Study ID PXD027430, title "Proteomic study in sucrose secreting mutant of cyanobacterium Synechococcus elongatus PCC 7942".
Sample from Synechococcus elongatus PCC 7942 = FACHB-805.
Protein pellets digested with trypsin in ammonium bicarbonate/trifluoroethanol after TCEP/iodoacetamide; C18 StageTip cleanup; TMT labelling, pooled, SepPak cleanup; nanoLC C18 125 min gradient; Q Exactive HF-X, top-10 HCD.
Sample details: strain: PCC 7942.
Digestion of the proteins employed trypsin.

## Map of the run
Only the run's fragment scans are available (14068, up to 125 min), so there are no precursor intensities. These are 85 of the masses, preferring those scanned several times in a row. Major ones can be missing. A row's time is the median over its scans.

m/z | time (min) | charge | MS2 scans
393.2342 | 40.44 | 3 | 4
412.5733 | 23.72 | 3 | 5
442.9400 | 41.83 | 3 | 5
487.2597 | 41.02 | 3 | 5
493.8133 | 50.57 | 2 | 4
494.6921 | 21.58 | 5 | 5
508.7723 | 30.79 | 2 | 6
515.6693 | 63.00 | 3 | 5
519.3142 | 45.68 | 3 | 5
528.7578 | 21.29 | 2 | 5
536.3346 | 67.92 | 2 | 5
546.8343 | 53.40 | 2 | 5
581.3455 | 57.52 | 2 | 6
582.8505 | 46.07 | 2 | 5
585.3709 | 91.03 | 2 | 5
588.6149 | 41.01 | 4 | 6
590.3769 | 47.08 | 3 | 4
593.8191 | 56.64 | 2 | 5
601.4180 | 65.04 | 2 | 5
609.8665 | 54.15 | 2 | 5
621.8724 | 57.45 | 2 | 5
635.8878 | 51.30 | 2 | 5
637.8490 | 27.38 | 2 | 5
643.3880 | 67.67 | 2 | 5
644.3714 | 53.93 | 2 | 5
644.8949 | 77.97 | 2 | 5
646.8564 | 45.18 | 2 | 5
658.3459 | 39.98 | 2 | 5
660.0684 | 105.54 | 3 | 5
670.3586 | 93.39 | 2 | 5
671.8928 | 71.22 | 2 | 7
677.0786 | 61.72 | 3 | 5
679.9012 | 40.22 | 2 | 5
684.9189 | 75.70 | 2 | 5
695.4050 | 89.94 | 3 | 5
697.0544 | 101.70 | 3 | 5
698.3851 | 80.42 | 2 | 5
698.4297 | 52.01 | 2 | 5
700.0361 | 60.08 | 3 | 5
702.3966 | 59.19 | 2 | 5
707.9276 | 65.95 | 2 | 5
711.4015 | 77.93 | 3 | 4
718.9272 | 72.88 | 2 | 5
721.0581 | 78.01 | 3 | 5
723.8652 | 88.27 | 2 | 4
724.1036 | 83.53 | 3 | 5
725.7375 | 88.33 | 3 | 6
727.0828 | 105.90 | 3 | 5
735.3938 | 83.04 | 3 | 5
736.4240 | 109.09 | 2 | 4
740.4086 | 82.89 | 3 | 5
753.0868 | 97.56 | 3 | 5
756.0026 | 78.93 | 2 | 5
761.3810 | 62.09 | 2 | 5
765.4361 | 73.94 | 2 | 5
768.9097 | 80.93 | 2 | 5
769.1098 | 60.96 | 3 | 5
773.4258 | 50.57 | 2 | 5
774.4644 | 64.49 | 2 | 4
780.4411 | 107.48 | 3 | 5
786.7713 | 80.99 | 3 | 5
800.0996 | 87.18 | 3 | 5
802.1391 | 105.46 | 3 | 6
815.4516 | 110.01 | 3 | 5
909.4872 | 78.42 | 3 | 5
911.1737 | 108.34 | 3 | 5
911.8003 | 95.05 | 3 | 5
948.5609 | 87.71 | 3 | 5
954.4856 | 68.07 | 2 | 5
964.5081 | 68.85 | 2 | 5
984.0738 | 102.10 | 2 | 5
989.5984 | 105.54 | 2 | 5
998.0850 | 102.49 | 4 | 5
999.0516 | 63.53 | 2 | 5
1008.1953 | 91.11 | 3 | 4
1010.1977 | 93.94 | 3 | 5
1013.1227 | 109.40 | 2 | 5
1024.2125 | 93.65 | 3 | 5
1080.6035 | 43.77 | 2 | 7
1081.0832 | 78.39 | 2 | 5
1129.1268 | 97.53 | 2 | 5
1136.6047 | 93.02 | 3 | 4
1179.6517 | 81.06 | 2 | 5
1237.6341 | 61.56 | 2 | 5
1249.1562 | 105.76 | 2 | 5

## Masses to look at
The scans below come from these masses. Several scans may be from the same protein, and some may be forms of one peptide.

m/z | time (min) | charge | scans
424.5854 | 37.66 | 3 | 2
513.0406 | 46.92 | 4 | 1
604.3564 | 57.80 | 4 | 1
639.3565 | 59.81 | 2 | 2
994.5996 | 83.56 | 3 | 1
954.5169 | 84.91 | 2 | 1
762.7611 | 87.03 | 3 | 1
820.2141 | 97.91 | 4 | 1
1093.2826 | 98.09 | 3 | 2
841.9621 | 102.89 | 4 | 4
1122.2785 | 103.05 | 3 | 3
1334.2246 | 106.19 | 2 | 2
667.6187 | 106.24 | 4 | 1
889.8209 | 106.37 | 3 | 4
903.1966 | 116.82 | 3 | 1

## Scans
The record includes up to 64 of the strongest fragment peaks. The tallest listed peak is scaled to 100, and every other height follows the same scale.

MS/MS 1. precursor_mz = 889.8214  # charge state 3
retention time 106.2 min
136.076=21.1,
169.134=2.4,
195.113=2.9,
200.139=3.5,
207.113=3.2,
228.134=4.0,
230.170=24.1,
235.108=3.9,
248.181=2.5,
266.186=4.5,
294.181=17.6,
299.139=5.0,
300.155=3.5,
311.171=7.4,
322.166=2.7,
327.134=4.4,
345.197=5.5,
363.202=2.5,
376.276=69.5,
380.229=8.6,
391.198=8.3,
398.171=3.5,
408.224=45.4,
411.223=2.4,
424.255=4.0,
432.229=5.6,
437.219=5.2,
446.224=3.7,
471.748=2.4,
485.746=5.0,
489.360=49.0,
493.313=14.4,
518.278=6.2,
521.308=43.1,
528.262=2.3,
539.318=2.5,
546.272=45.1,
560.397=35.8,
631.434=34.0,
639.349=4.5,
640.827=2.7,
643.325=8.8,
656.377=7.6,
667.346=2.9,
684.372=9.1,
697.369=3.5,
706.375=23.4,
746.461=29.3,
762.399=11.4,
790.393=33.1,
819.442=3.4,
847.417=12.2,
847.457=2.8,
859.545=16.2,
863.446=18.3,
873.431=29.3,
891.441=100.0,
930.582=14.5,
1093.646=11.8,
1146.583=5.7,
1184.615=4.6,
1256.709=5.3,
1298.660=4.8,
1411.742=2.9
Suggested sequence: [+229.1629]-DSNPFTPPVNLYYALDAALK[+229.1629] - 99%
Identified fragments:
136.076: Y immonium
195.113: int(PP)
200.139: int(NL-CO)
207.113: int(YA-CO)
228.134: int(NL)
230.170: whole tag
235.108: int(YA)
294.181: int(PPV)
299.139: int(YY-CO)
300.155: int(ALD)
311.171: int(PVN)
327.134: int(YY)
345.197: b1
376.276: y1
391.198: int(NLY)
398.171: int(YYA)
408.224: int(PPVN)
424.255: int(PVNL)
432.229: b2
489.360: y2
518.278: a3
521.308: int(PPVNL)
528.262: b3-H2O
546.272: b3
560.397: y3
631.434: y4
639.349: int(PFTPPV)
643.325: b4
684.372: int(PPVNLY)
746.461: y5
762.399: a5
790.393: b5
859.545: y6
863.446: a6
873.431: b6-H2O
891.441: b6
930.582: y7
1093.646: y8
1184.615: b9
1256.709: y9
1298.660: b10
1411.742: b11

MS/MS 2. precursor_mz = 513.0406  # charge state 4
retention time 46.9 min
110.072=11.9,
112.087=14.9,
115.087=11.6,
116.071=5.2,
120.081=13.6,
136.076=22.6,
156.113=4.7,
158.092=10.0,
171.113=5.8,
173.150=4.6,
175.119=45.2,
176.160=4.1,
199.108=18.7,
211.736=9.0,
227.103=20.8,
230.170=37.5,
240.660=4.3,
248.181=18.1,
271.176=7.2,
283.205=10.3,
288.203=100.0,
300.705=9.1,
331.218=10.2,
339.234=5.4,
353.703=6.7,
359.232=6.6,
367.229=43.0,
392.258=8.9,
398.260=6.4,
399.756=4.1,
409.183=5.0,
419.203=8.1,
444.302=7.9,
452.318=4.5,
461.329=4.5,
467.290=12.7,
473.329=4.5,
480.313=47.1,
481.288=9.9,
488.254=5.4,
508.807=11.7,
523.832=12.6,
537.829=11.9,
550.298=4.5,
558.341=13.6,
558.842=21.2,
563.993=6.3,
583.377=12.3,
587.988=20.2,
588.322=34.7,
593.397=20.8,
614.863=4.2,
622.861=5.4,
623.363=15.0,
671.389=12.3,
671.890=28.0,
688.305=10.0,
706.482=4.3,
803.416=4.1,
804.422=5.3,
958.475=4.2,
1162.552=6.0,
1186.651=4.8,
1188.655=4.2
Suggested sequence: [+229.1629]-TLRPTYLPGDRFDLR - 99%
Identified fragments:
112.087: R-NH3 immonium
120.081: F immonium
136.076: Y immonium
158.092: y1-NH3
175.119: y1
230.170: whole tag
271.176: y2-NH3
288.203: y2
300.705: b3^2
331.218: b1
353.703: y5^2
399.756: b5^2
419.203: int(DRF)
444.302: b2
481.288: b6^2
488.254: y8^2
537.829: b7^2
550.298: y4
583.377: b3-NH3
587.988: b13^3
588.322: b13^3 M+1
614.863: b9^2
688.305: int(PGDRFD)
958.475: y8-NH3

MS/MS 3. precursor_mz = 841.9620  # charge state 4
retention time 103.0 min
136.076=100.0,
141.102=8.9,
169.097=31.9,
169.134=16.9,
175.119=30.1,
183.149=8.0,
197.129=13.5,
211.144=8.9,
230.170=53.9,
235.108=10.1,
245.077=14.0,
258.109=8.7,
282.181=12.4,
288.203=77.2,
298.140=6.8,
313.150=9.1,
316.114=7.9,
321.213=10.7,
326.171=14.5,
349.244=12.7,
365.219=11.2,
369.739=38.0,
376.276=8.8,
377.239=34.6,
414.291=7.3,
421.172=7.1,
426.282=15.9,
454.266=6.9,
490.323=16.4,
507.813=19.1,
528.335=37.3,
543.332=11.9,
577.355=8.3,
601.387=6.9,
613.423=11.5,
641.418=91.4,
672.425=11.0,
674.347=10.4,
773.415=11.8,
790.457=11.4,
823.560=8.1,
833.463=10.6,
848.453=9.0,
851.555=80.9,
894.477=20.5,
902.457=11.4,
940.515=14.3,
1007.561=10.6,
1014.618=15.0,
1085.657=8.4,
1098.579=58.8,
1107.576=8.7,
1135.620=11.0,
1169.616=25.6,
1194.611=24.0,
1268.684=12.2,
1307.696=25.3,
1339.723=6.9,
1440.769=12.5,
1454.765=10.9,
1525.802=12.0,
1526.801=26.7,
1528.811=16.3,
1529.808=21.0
Suggested sequence: [+229.1629]-ALNLPLYAADEVGSPAITAVAPVEVAAEDIR - 99%
Identified fragments:
136.076: Y immonium
141.102: int(PA-CO)
169.097: int(PA)
169.134: int(PV-CO)
175.119: y1
183.149: int(LP-CO)
197.129: int(PV)
211.144: int(LP)
230.170: whole tag
235.108: int(YA)
245.077: int(DE)
258.109: int(AAD)
282.181: int(PAI)
288.203: y2
313.150: int(GSPA)
316.114: int(ADE)
326.171: int(PVE)
414.291: b2
421.172: int(YAAD)
454.266: int(PAITA)
528.335: b3
613.423: a4
641.418: b4
674.347: y6
773.415: y7
823.560: a6
851.555: b6
902.457: y8
1014.618: b7
1085.657: b8
1098.579: y10
1169.616: y11
1268.684: y12
1339.723: y13
1440.769: y14

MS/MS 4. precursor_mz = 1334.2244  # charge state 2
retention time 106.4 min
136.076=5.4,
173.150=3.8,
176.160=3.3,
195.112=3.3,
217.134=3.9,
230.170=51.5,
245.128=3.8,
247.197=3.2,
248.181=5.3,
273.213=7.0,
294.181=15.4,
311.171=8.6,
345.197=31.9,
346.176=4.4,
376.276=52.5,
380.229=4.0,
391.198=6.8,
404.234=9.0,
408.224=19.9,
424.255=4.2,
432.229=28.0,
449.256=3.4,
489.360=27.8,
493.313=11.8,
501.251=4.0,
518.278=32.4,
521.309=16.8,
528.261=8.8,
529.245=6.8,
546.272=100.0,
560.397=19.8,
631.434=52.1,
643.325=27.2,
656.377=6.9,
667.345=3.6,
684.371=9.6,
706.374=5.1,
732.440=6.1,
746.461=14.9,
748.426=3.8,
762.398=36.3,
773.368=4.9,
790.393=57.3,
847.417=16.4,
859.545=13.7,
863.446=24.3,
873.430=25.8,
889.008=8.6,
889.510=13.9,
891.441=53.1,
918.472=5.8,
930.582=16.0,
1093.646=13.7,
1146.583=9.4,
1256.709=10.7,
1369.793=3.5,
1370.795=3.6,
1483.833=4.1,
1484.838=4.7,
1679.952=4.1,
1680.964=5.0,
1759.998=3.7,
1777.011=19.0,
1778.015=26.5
The same neutral mass as scan 1, at another charge and at about the same time. Shared peaks include scan 1's y2, y3, y4, y5, y6, y7, y8 and y9.
Suggested sequence: [+229.1629]-DSNPFTPPVNLYYALDAALK[+229.1629] - 99%
Identified fragments:
136.076: Y immonium
195.112: int(PP)
217.134: int(PF-CO)
230.170: whole tag
245.128: int(PF)
294.181: int(PPV)
311.171: int(PVN)
345.197: b1
346.176: int(PFT)
376.276: y1
391.198: int(NLY)
404.234: a2
408.224: int(PPVN)
424.255: int(PVNL)
432.229: b2
489.360: y2
518.278: a3
521.309: int(PPVNL)
528.261: b3-H2O
529.245: b3-NH3
546.272: b3
560.397: y3
631.434: y4
643.325: b4
684.371: int(PPVNLY)
746.461: y5
762.398: a5
773.368: b5-NH3
790.393: b5
859.545: y6
863.446: a6
873.430: b6-H2O
889.008: y14^2
889.510: y14^2 M+1
891.441: b6
930.582: y7
1093.646: y8
1256.709: y9
1369.793: y10
1370.795: y10 M+1
1483.833: y11
1484.838: y11 M+1
1679.952: y13
1680.964: y13 M+1
1759.998: y14-NH3
1777.011: y14
1778.015: y14 M+1

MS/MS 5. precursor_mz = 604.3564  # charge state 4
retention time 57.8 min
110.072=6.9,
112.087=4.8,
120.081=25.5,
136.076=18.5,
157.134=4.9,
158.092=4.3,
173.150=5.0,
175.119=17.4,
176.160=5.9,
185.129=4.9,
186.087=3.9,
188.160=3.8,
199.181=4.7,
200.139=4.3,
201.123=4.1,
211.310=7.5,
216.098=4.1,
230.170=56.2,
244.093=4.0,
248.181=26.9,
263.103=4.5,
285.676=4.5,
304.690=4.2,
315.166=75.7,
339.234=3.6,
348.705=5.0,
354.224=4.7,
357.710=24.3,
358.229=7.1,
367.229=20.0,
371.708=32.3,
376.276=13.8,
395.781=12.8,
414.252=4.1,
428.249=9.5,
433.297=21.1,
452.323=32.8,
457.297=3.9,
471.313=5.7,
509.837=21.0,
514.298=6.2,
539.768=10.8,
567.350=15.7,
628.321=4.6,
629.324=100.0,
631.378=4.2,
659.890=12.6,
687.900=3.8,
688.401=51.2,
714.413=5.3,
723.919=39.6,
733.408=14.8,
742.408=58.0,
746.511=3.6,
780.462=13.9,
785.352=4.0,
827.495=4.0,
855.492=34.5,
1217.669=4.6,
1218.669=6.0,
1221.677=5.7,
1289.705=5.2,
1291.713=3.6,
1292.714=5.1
Suggested sequence: [+229.1629]-HFDILLAGGQDDLK[+229.1629]GK[+229.1629] - 99%
Identified fragments:
110.072: H immonium
120.081: F immonium
157.134: int(LA-CO)
158.092: int(GQ-CO)
185.129: int(LA)
186.087: int(GQ)
216.098: int(QD-CO)
230.170: whole tag
244.093: int(QD)
263.103: int(FD)
315.166: b3^2
339.234: a1
367.229: b1
371.708: b4^2
376.276: y1
395.781: y3^2
428.249: b5^2
433.297: y2
452.323: y4^2
509.837: y5^2
514.298: b2
567.350: y6^2
629.324: b3
631.378: y7^2
659.890: y8^2
688.401: y9^2
714.413: a4
723.919: y10^2
742.408: b4
780.462: y11^2
827.495: a5
855.492: b5

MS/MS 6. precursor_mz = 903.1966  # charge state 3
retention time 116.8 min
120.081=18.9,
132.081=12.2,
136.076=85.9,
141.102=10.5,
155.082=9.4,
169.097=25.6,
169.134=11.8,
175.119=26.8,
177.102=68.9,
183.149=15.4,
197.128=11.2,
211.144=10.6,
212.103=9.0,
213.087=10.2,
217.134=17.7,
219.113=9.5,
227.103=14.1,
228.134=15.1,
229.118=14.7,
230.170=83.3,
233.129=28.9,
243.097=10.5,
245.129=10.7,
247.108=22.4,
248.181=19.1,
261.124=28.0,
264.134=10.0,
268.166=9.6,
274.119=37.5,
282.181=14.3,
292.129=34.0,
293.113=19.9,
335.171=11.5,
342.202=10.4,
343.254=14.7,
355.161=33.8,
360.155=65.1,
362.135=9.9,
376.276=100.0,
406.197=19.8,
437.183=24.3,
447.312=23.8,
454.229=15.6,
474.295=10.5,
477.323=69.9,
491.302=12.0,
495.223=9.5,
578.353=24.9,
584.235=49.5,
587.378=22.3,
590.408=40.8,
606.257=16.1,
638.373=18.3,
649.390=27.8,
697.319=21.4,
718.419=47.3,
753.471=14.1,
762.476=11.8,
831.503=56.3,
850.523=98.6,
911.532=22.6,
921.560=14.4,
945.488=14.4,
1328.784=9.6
Suggested sequence: [+229.1629]-LMLMIPGPTPVPEQVLLAMAK[+229.1629] - 99%
Identified fragments:
230.170: whole tag
268.166: int(IPG)
343.254: b1
355.161: int(PEQ)
376.276: y1
447.312: y2
454.229: int(VPEQ)
474.295: b2
578.353: y3
587.378: b3
649.390: y4
718.419: b4
762.476: y5
831.503: b5
1328.784: y10

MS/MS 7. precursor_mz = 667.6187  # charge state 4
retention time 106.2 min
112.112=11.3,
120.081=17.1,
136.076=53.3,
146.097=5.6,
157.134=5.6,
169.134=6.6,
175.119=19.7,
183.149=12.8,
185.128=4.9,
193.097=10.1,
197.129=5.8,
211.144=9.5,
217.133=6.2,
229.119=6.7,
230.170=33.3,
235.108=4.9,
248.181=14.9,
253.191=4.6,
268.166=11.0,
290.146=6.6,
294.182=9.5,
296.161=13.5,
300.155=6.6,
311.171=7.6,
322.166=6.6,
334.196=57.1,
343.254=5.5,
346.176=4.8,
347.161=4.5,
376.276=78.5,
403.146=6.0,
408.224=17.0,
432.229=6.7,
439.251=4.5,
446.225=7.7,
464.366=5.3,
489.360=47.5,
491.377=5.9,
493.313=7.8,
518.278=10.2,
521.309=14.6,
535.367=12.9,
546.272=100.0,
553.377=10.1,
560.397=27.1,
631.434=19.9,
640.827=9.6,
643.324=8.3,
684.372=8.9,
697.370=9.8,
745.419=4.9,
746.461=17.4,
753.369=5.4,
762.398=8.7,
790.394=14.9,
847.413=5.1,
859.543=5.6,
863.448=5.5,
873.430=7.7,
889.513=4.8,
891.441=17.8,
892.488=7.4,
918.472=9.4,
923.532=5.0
The same neutral mass as scan 1, at another charge and at about the same time. Recurring here: scan 1's b5, b6, y1, y2, y3, y4, y5 and y6.
Suggested sequence: [+229.1629]-DSNPFTPPVNLYYALDAALK[+229.1629] - 99%
Identified fragments:
120.081: F immonium
136.076: Y immonium
157.134: int(AL-CO)
169.134: int(PV-CO)
185.128: int(AL)
197.129: int(PV)
229.119: int(LD)
230.170: whole tag
235.108: int(YA)
294.182: int(PPV)
296.161: int(TPP)
300.155: int(ALD)
311.171: int(PVN)
346.176: int(PFT)
376.276: y1
408.224: int(PPVN)
432.229: b2
489.360: y2
518.278: a3
521.309: int(PPVNL)
546.272: b3
560.397: y3
631.434: y4
643.324: b4
684.372: int(PPVNLY)
746.461: y5
762.398: a5
790.394: b5
859.543: y6
863.448: a6
873.430: b6-H2O
891.441: b6

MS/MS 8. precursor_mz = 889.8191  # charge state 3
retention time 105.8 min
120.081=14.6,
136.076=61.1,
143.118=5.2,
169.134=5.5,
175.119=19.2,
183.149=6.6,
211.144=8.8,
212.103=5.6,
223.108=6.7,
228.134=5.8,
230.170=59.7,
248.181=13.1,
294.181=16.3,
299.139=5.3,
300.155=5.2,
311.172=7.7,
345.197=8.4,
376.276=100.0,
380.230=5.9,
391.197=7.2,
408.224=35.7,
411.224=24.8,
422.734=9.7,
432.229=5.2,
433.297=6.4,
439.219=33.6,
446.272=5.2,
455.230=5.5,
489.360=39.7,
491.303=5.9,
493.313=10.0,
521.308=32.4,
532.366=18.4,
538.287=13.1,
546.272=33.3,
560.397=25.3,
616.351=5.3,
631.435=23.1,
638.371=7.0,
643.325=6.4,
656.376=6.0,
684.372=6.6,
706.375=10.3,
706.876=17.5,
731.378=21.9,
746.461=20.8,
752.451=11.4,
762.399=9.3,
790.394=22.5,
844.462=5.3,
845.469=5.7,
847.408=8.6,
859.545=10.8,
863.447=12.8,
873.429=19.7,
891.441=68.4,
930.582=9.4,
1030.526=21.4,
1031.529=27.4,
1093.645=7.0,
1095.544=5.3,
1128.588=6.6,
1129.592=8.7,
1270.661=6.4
Same neutral mass as scan 4, in a different charge state. Shared peaks include that scan's y1, y2, y3, y4, y5, y6, y7 and y8.
Suggested sequence: [+229.1629]-DSNPFTPPVNLYYALDAALK[+229.1629] - 99%
Identified fragments:
120.081: F immonium
136.076: Y immonium
212.103: int(NP)
228.134: int(NL)
230.170: whole tag
294.181: int(PPV)
300.155: int(ALD)
311.172: int(PVN)
345.197: b1
376.276: y1
391.197: int(NLY)
408.224: int(PPVN)
432.229: b2
489.360: y2
521.308: int(PPVNL)
546.272: b3
560.397: y3
631.435: y4
643.325: b4
684.372: int(PPVNLY)
746.461: y5
762.399: a5
790.394: b5
859.545: y6
863.447: a6
873.429: b6-H2O
891.441: b6
930.582: y7
1093.645: y8

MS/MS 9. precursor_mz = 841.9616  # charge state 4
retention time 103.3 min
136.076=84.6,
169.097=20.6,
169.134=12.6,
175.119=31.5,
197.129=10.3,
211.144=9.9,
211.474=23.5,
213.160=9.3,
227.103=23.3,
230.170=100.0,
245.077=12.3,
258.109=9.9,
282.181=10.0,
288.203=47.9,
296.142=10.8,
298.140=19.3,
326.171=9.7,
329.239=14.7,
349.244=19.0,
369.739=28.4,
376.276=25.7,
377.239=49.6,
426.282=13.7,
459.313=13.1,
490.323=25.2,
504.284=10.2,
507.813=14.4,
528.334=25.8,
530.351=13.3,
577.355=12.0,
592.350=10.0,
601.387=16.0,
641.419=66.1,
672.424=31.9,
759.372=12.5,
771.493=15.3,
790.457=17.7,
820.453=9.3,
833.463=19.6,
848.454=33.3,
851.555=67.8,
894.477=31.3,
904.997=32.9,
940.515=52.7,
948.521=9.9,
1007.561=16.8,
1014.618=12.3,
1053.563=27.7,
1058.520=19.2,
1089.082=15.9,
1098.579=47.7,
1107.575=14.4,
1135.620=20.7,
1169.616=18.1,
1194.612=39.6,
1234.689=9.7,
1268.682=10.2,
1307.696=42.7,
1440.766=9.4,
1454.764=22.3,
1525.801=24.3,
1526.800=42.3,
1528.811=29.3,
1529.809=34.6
The same precursor as scan 3 and at about the same time. The peaks in common include scan 3's b6, b7, y1, y2, y10, y11, y12 and y14.
Suggested sequence: [+229.1629]-ALNLPLYAADEVGSPAITAVAPVEVAAEDIR - 90%
Identified fragments:
136.076: Y immonium
175.119: y1
230.170: whole tag
258.109: int(AAD)
282.181: int(PAI)
288.203: y2
326.171: int(PVE)
528.334: b3
641.419: b4
851.555: b6
904.997: y18^2
1014.618: b7
1098.579: y10
1169.616: y11
1268.682: y12
1440.766: y14
Probably co-isolated: [+229.1629]-FLSSTELQVAFGR (2+, m/z 842.46): b2 490.323, b3 577.355, y7 790.457, b6 894.477, b7 1007.561, y10 1107.575, b8 1135.620, y11 1194.612, b9 1234.689, y12 1307.696

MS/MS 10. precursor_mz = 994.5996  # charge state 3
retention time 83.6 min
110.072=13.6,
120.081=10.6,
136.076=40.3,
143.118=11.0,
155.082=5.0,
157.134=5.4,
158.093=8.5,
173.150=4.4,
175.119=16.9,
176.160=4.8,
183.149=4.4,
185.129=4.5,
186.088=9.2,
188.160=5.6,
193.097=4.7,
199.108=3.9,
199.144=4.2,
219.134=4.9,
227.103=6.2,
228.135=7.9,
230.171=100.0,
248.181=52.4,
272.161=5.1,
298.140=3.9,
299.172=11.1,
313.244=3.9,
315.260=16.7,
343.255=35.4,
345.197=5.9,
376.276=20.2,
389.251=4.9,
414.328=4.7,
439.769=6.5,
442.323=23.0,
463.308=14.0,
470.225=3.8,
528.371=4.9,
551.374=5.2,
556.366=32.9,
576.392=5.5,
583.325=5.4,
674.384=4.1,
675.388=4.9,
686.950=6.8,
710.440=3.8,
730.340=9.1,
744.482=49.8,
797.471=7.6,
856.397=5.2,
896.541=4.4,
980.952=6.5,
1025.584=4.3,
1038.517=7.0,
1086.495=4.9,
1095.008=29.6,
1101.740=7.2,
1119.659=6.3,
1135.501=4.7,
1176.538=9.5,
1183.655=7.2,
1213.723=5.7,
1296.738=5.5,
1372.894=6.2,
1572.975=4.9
Suggested sequence: [+229.1629]-LVNPGSVESALLAEGTLK[+229.1629]PAISK[+229.1629] - 99%
Identified fragments:
230.171: whole tag
272.161: int(SAL)
315.260: a1
343.255: b1
376.276: y1
414.328: a2
442.323: b2
463.308: y2
470.225: int(PGSVE)
528.371: a3
551.374: y6^2
556.366: b3
576.392: y3
686.950: y9^2
710.440: b5
744.482: y5
797.471: b6
896.541: b7
1025.584: b8
1101.740: y6
1119.659: b18^2
1183.655: b10
1213.723: y20^2
1296.738: b11
1372.894: y9
1572.975: y11

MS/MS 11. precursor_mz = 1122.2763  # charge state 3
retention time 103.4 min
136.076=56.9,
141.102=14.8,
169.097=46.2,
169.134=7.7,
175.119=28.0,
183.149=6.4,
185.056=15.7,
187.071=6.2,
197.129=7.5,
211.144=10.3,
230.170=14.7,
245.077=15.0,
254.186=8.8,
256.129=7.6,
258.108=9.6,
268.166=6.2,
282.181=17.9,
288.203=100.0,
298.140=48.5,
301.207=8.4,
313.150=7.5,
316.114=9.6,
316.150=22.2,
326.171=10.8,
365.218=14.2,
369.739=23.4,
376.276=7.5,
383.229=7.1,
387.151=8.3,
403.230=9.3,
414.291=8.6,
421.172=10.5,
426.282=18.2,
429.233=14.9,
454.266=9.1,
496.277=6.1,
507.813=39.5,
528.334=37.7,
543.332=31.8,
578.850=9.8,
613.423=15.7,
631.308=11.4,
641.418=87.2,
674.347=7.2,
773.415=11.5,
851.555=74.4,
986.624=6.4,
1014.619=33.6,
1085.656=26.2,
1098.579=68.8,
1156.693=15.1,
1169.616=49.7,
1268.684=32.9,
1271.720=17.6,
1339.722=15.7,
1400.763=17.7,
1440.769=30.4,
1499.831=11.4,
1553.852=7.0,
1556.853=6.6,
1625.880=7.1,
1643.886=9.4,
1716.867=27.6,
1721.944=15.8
The same neutral mass as scan 9, in a different charge state and at about the same time. Recurring here: that scan's b6, b7, y1, y2, y10, y11, y12 and y14.
Suggested sequence: [+229.1629]-ALNLPLYAADEVGSPAITAVAPVEVAAEDIR - 99%
Identified fragments:
136.076: Y immonium
141.102: int(PA-CO)
169.097: int(PA)
169.134: int(PV-CO)
175.119: y1
183.149: int(LP-CO)
187.071: int(AD)
197.129: int(PV)
211.144: int(LP)
230.170: whole tag
245.077: int(DE)
256.129: int(SPA)
258.108: int(AAD)
268.166: int(VAP)
282.181: int(PAI)
288.203: y2
301.207: b1
313.150: int(GSPA)
316.114: int(ADE)
326.171: int(PVE)
383.229: int(PAIT)
387.151: int(AADE)
403.230: y3
414.291: b2
421.172: int(YAAD)
454.266: int(PAITA)
496.277: int(PVEVA)
528.334: b3
613.423: a4
631.308: int(PLYAAD)
641.418: b4
674.347: y6
773.415: y7
851.555: b6
986.624: a7
1014.619: b7
1085.656: b8
1098.579: y10
1156.693: b9
1169.616: y11
1268.684: y12
1271.720: b10
1339.722: y13
1400.763: b11
1440.769: y14
1499.831: b12
1553.852: y15
1556.853: b13
1625.880: b14-H2O
1643.886: b14
1721.944: y17

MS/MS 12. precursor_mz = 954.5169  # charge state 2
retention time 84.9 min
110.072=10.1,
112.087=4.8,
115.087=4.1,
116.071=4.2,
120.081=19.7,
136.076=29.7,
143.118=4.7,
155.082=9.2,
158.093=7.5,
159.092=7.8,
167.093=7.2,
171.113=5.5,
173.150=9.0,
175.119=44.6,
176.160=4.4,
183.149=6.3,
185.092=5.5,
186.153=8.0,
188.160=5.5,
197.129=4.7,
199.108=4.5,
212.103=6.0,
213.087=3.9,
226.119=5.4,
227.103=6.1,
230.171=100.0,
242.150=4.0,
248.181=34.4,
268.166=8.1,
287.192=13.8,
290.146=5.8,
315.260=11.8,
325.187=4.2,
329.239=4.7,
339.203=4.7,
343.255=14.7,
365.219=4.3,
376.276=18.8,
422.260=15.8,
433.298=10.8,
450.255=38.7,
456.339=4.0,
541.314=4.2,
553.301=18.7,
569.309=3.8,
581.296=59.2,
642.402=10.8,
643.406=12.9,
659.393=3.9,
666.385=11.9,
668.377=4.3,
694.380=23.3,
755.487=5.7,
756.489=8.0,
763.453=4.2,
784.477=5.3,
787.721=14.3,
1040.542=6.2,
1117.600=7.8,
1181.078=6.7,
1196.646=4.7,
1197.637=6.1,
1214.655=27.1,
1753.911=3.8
Suggested sequence: [+229.1629]-GYMIPPGLGFVAVSDR - 90%
Identified fragments:
112.087: R-NH3 immonium
120.081: F immonium
136.076: Y immonium
143.118: int(GL-CO)
155.082: int(PG)
158.093: y1-NH3
171.113: int(GL)
175.119: y1
230.171: whole tag
268.166: int(PGL)
287.192: b1
290.146: y2
325.187: int(PGLG)
365.219: int(IPPG)
422.260: a2
450.255: b2
553.301: a3
569.309: int(PPGLGF)
581.296: b3
666.385: a4
694.380: b4
1117.600: y11
1196.646: y12-H2O
1197.637: y12-NH3
1214.655: y12

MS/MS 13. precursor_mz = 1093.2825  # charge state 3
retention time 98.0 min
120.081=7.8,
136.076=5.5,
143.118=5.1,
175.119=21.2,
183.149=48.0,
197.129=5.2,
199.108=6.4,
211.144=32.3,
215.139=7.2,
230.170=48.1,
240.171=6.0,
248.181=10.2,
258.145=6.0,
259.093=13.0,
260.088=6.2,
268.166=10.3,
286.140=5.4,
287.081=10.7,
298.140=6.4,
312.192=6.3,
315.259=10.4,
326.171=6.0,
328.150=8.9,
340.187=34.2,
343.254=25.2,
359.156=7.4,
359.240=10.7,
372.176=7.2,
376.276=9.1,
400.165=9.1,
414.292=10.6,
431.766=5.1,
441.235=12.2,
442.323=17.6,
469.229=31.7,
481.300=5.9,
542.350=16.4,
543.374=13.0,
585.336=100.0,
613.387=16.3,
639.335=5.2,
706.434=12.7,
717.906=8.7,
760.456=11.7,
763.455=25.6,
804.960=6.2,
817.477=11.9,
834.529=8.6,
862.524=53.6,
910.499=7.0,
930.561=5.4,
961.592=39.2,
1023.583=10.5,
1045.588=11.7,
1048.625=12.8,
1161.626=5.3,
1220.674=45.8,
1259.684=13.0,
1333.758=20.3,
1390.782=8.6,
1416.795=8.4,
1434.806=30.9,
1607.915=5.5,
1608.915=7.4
Suggested sequence: [+229.1629]-LAQAFGLDVDLVQAPWGK[+229.1629]PLDPEAIR - 99%
Identified fragments:
120.081: F immonium
175.119: y1
230.170: whole tag
286.140: int(GLD)
298.140: int(PEA)
315.259: a1
326.171: int(PLD)
343.254: b1
359.240: y3
414.292: b2
542.350: b3
585.336: y5
613.387: b4
760.456: b5
817.477: b6
910.499: y8
930.561: b7
1045.588: b8
1259.684: b10
1607.915: y12
1608.915: y12 M+1

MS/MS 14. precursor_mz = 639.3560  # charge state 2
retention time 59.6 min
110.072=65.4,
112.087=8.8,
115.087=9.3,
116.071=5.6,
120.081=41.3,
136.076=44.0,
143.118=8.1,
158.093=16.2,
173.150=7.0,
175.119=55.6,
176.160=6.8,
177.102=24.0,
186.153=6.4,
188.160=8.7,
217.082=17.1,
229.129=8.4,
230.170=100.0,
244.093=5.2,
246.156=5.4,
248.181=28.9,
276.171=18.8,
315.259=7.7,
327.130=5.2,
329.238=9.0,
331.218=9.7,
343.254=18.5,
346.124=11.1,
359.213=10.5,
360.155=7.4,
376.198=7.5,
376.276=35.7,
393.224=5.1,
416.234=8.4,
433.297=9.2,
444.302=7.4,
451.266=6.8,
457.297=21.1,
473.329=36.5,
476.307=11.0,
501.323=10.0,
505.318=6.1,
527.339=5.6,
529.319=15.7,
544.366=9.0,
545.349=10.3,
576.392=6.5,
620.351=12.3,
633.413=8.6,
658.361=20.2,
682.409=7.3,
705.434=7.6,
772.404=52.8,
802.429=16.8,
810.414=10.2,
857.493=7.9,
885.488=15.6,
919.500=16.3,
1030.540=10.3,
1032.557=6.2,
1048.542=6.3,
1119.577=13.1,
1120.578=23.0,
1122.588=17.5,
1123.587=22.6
Suggested sequence: [+229.1629]-EGLENIFAR - 99%
Identified fragments:
112.087: R-NH3 immonium
120.081: F immonium
158.093: y1-NH3
175.119: y1
229.129: y2-NH3
230.170: whole tag
246.156: y2
331.218: a1
359.213: b1
376.198: y3-NH3
393.224: y3
416.234: b2
501.323: a3
529.319: b3
620.351: y5
658.361: b4
772.404: b5
857.493: a6
885.488: b6
919.500: y8
1032.557: b7

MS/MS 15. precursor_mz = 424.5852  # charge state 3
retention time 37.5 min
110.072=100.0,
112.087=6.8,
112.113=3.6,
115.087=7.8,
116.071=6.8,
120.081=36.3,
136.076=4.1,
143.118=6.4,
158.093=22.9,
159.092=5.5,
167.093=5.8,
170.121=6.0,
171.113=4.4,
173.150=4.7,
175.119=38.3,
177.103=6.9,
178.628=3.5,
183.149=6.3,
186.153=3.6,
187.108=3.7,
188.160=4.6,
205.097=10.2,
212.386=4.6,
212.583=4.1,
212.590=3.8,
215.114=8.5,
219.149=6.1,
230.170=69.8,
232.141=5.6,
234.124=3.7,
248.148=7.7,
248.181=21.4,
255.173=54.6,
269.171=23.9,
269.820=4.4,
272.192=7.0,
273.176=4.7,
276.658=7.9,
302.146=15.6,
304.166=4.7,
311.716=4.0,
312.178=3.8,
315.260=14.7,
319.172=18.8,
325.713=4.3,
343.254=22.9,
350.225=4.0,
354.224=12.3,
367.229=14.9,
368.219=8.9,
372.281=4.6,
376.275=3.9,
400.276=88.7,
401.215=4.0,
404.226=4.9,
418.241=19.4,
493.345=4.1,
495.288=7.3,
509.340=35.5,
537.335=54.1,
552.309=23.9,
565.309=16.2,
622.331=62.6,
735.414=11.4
Suggested sequence: [+229.1629]-IGHLGFVSGR - 99%
Identified fragments:
110.072: H immonium
112.087: R-NH3 immonium
120.081: F immonium
143.118: int(LG-CO)
158.093: y1-NH3
171.113: int(LG)
175.119: y1
177.103: int(GF-CO)
187.108: int(VS)
205.097: int(GF)
215.114: y2-NH3
230.170: whole tag
232.141: y2
269.171: b3^2
302.146: y3-NH3
304.166: int(GFV)
315.260: a1
319.172: y3
325.713: b4^2
343.254: b1
354.224: b5^2
372.281: a2
400.276: b2
401.215: y4-NH3
418.241: y4
509.340: a3
537.335: b3
565.309: y5
622.331: y6
735.414: y7

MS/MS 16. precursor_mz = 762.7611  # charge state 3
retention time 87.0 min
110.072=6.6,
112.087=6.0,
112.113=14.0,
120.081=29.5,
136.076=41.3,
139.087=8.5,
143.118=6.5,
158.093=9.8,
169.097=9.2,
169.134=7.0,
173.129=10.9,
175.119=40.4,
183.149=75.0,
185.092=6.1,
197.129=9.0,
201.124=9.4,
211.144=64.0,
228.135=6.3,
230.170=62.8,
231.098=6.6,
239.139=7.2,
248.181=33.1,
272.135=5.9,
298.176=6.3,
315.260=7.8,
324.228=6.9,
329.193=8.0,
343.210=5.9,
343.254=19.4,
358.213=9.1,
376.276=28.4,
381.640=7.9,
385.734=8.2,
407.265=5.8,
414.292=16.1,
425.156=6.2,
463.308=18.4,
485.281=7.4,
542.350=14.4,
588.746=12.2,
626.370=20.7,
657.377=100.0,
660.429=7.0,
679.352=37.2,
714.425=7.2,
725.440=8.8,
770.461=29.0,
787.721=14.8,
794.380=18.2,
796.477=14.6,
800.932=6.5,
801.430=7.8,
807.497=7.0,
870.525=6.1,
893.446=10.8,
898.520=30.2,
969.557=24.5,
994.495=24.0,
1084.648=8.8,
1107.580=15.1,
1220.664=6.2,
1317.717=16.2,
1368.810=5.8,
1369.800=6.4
Suggested sequence: [+229.1629]-LAQDLQAPLLTVDYNLNR - 99%
Identified fragments:
112.087: R-NH3 immonium
136.076: Y immonium
158.093: y1-NH3
169.097: int(AP)
173.129: int(TV-CO)
175.119: y1
183.149: int(PL-CO)
201.124: int(TV)
211.144: int(PL)
228.135: int(NL)
230.170: whole tag
272.135: y2-NH3
315.260: a1
324.228: int(PLL)
343.254: b1
414.292: b2
542.350: b3
657.377: b4
679.352: y5
770.461: b5
794.380: y6
870.525: a6
893.446: y7
898.520: b6
969.557: b7
994.495: y8
1107.580: y9
1220.664: y10
1317.717: y11

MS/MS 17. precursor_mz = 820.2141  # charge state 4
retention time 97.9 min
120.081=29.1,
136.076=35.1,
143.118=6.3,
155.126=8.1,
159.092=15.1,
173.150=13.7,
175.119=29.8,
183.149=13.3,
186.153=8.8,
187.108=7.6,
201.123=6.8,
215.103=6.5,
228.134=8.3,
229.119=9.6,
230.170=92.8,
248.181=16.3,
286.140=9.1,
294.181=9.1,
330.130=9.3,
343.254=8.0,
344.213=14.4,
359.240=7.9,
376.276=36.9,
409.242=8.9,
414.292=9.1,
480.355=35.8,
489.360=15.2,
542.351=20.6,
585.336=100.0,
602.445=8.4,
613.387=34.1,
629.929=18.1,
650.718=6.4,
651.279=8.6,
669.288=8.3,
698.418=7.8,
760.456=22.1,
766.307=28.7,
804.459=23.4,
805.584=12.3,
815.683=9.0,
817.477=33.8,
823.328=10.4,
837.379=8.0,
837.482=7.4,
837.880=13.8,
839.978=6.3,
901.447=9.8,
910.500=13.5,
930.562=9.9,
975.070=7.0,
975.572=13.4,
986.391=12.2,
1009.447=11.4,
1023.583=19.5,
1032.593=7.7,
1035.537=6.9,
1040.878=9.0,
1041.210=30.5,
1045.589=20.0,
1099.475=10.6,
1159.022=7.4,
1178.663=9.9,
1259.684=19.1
Same neutral mass as scan 13, in a different charge state and at about the same time. Shared peaks include that scan's b6, b7, b8, b10, y1, y3, y5 and y8.
Suggested sequence: [+229.1629]-LAQAFGLDVDLVQAPWGK[+229.1629]PLDPEAIR - 99%
Identified fragments:
120.081: F immonium
159.092: W immonium
175.119: y1
230.170: whole tag
286.140: int(GLD)
330.130: int(DVD)
343.254: b1
359.240: y3
414.292: b2
542.351: b3
585.336: y5
613.387: b4
698.418: int(PWGK[+229.1629])
760.456: b5
804.459: y12^2
817.477: b6
839.978: y13^2
910.500: y8
930.562: b7
1045.589: b8
1259.684: b10

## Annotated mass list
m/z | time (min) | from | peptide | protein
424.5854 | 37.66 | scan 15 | [+229.1629]-IGHLGFVSGR | Serine--glyoxylate transaminase (Q31RU6)
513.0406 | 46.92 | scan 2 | [+229.1629]-TLRPTYLPGDRFDLR | Nucleotide binding protein, PINc (Q31KK6)
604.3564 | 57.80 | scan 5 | [+229.1629]-HFDILLAGGQDDLK[+229.1629]GK[+229.1629] | Serine--glyoxylate transaminase (Q31RU6)
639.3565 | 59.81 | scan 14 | [+229.1629]-EGLENIFAR | Serine--glyoxylate transaminase (Q31RU6)
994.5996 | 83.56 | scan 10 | [+229.1629]-LVNPGSVESALLAEGTLK[+229.1629]PAISK[+229.1629] | Nucleotide binding protein, PINc (Q31KK6)
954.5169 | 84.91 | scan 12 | [+229.1629]-GYMIPPGLGFVAVSDR | Serine--glyoxylate transaminase (Q31RU6)
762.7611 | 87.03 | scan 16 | [+229.1629]-LAQDLQAPLLTVDYNLNR | Nucleotide binding protein, PINc (Q31KK6)
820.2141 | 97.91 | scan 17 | [+229.1629]-LAQAFGLDVDLVQAPWGK[+229.1629]PLDPEAIR | Serine--glyoxylate transaminase (Q31RU6)
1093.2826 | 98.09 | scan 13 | [+229.1629]-LAQAFGLDVDLVQAPWGK[+229.1629]PLDPEAIR | Serine--glyoxylate transaminase (Q31RU6)
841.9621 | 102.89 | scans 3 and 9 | [+229.1629]-ALNLPLYAADEVGSPAITAVAPVEVAAEDIR | Serine--glyoxylate transaminase (Q31RU6)
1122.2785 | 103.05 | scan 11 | [+229.1629]-ALNLPLYAADEVGSPAITAVAPVEVAAEDIR | Serine--glyoxylate transaminase (Q31RU6)
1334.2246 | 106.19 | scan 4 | [+229.1629]-DSNPFTPPVNLYYALDAALK[+229.1629] | Serine--glyoxylate transaminase (Q31RU6)
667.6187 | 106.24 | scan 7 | [+229.1629]-DSNPFTPPVNLYYALDAALK[+229.1629] | Serine--glyoxylate transaminase (Q31RU6)
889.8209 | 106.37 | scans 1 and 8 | [+229.1629]-DSNPFTPPVNLYYALDAALK[+229.1629] | Serine--glyoxylate transaminase (Q31RU6)
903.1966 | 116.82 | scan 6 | [+229.1629]-LMLMIPGPTPVPEQVLLAMAK[+229.1629] | Serine--glyoxylate transaminase (Q31RU6)

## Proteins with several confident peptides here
- Scans 1, 3, 4, 5, 6, 7, 8, 9, 11, 12, 13, 14, 15 and 17: 8 peptides of Serine--glyoxylate transaminase (Synpcc7942_0191, Q31RU6). These scans cover residues 5-25, 96-121, 194-209, 236-255, 260-268, 282-312, 318-333 and 337-346 of its 382 residues.
- Scans 2, 10 and 16: 3 peptides of Nucleotide binding protein, PINc (Synpcc7942_2383, Q31KK6). These scans cover residues 164-186, 274-291 and 309-323 of its 383 residues.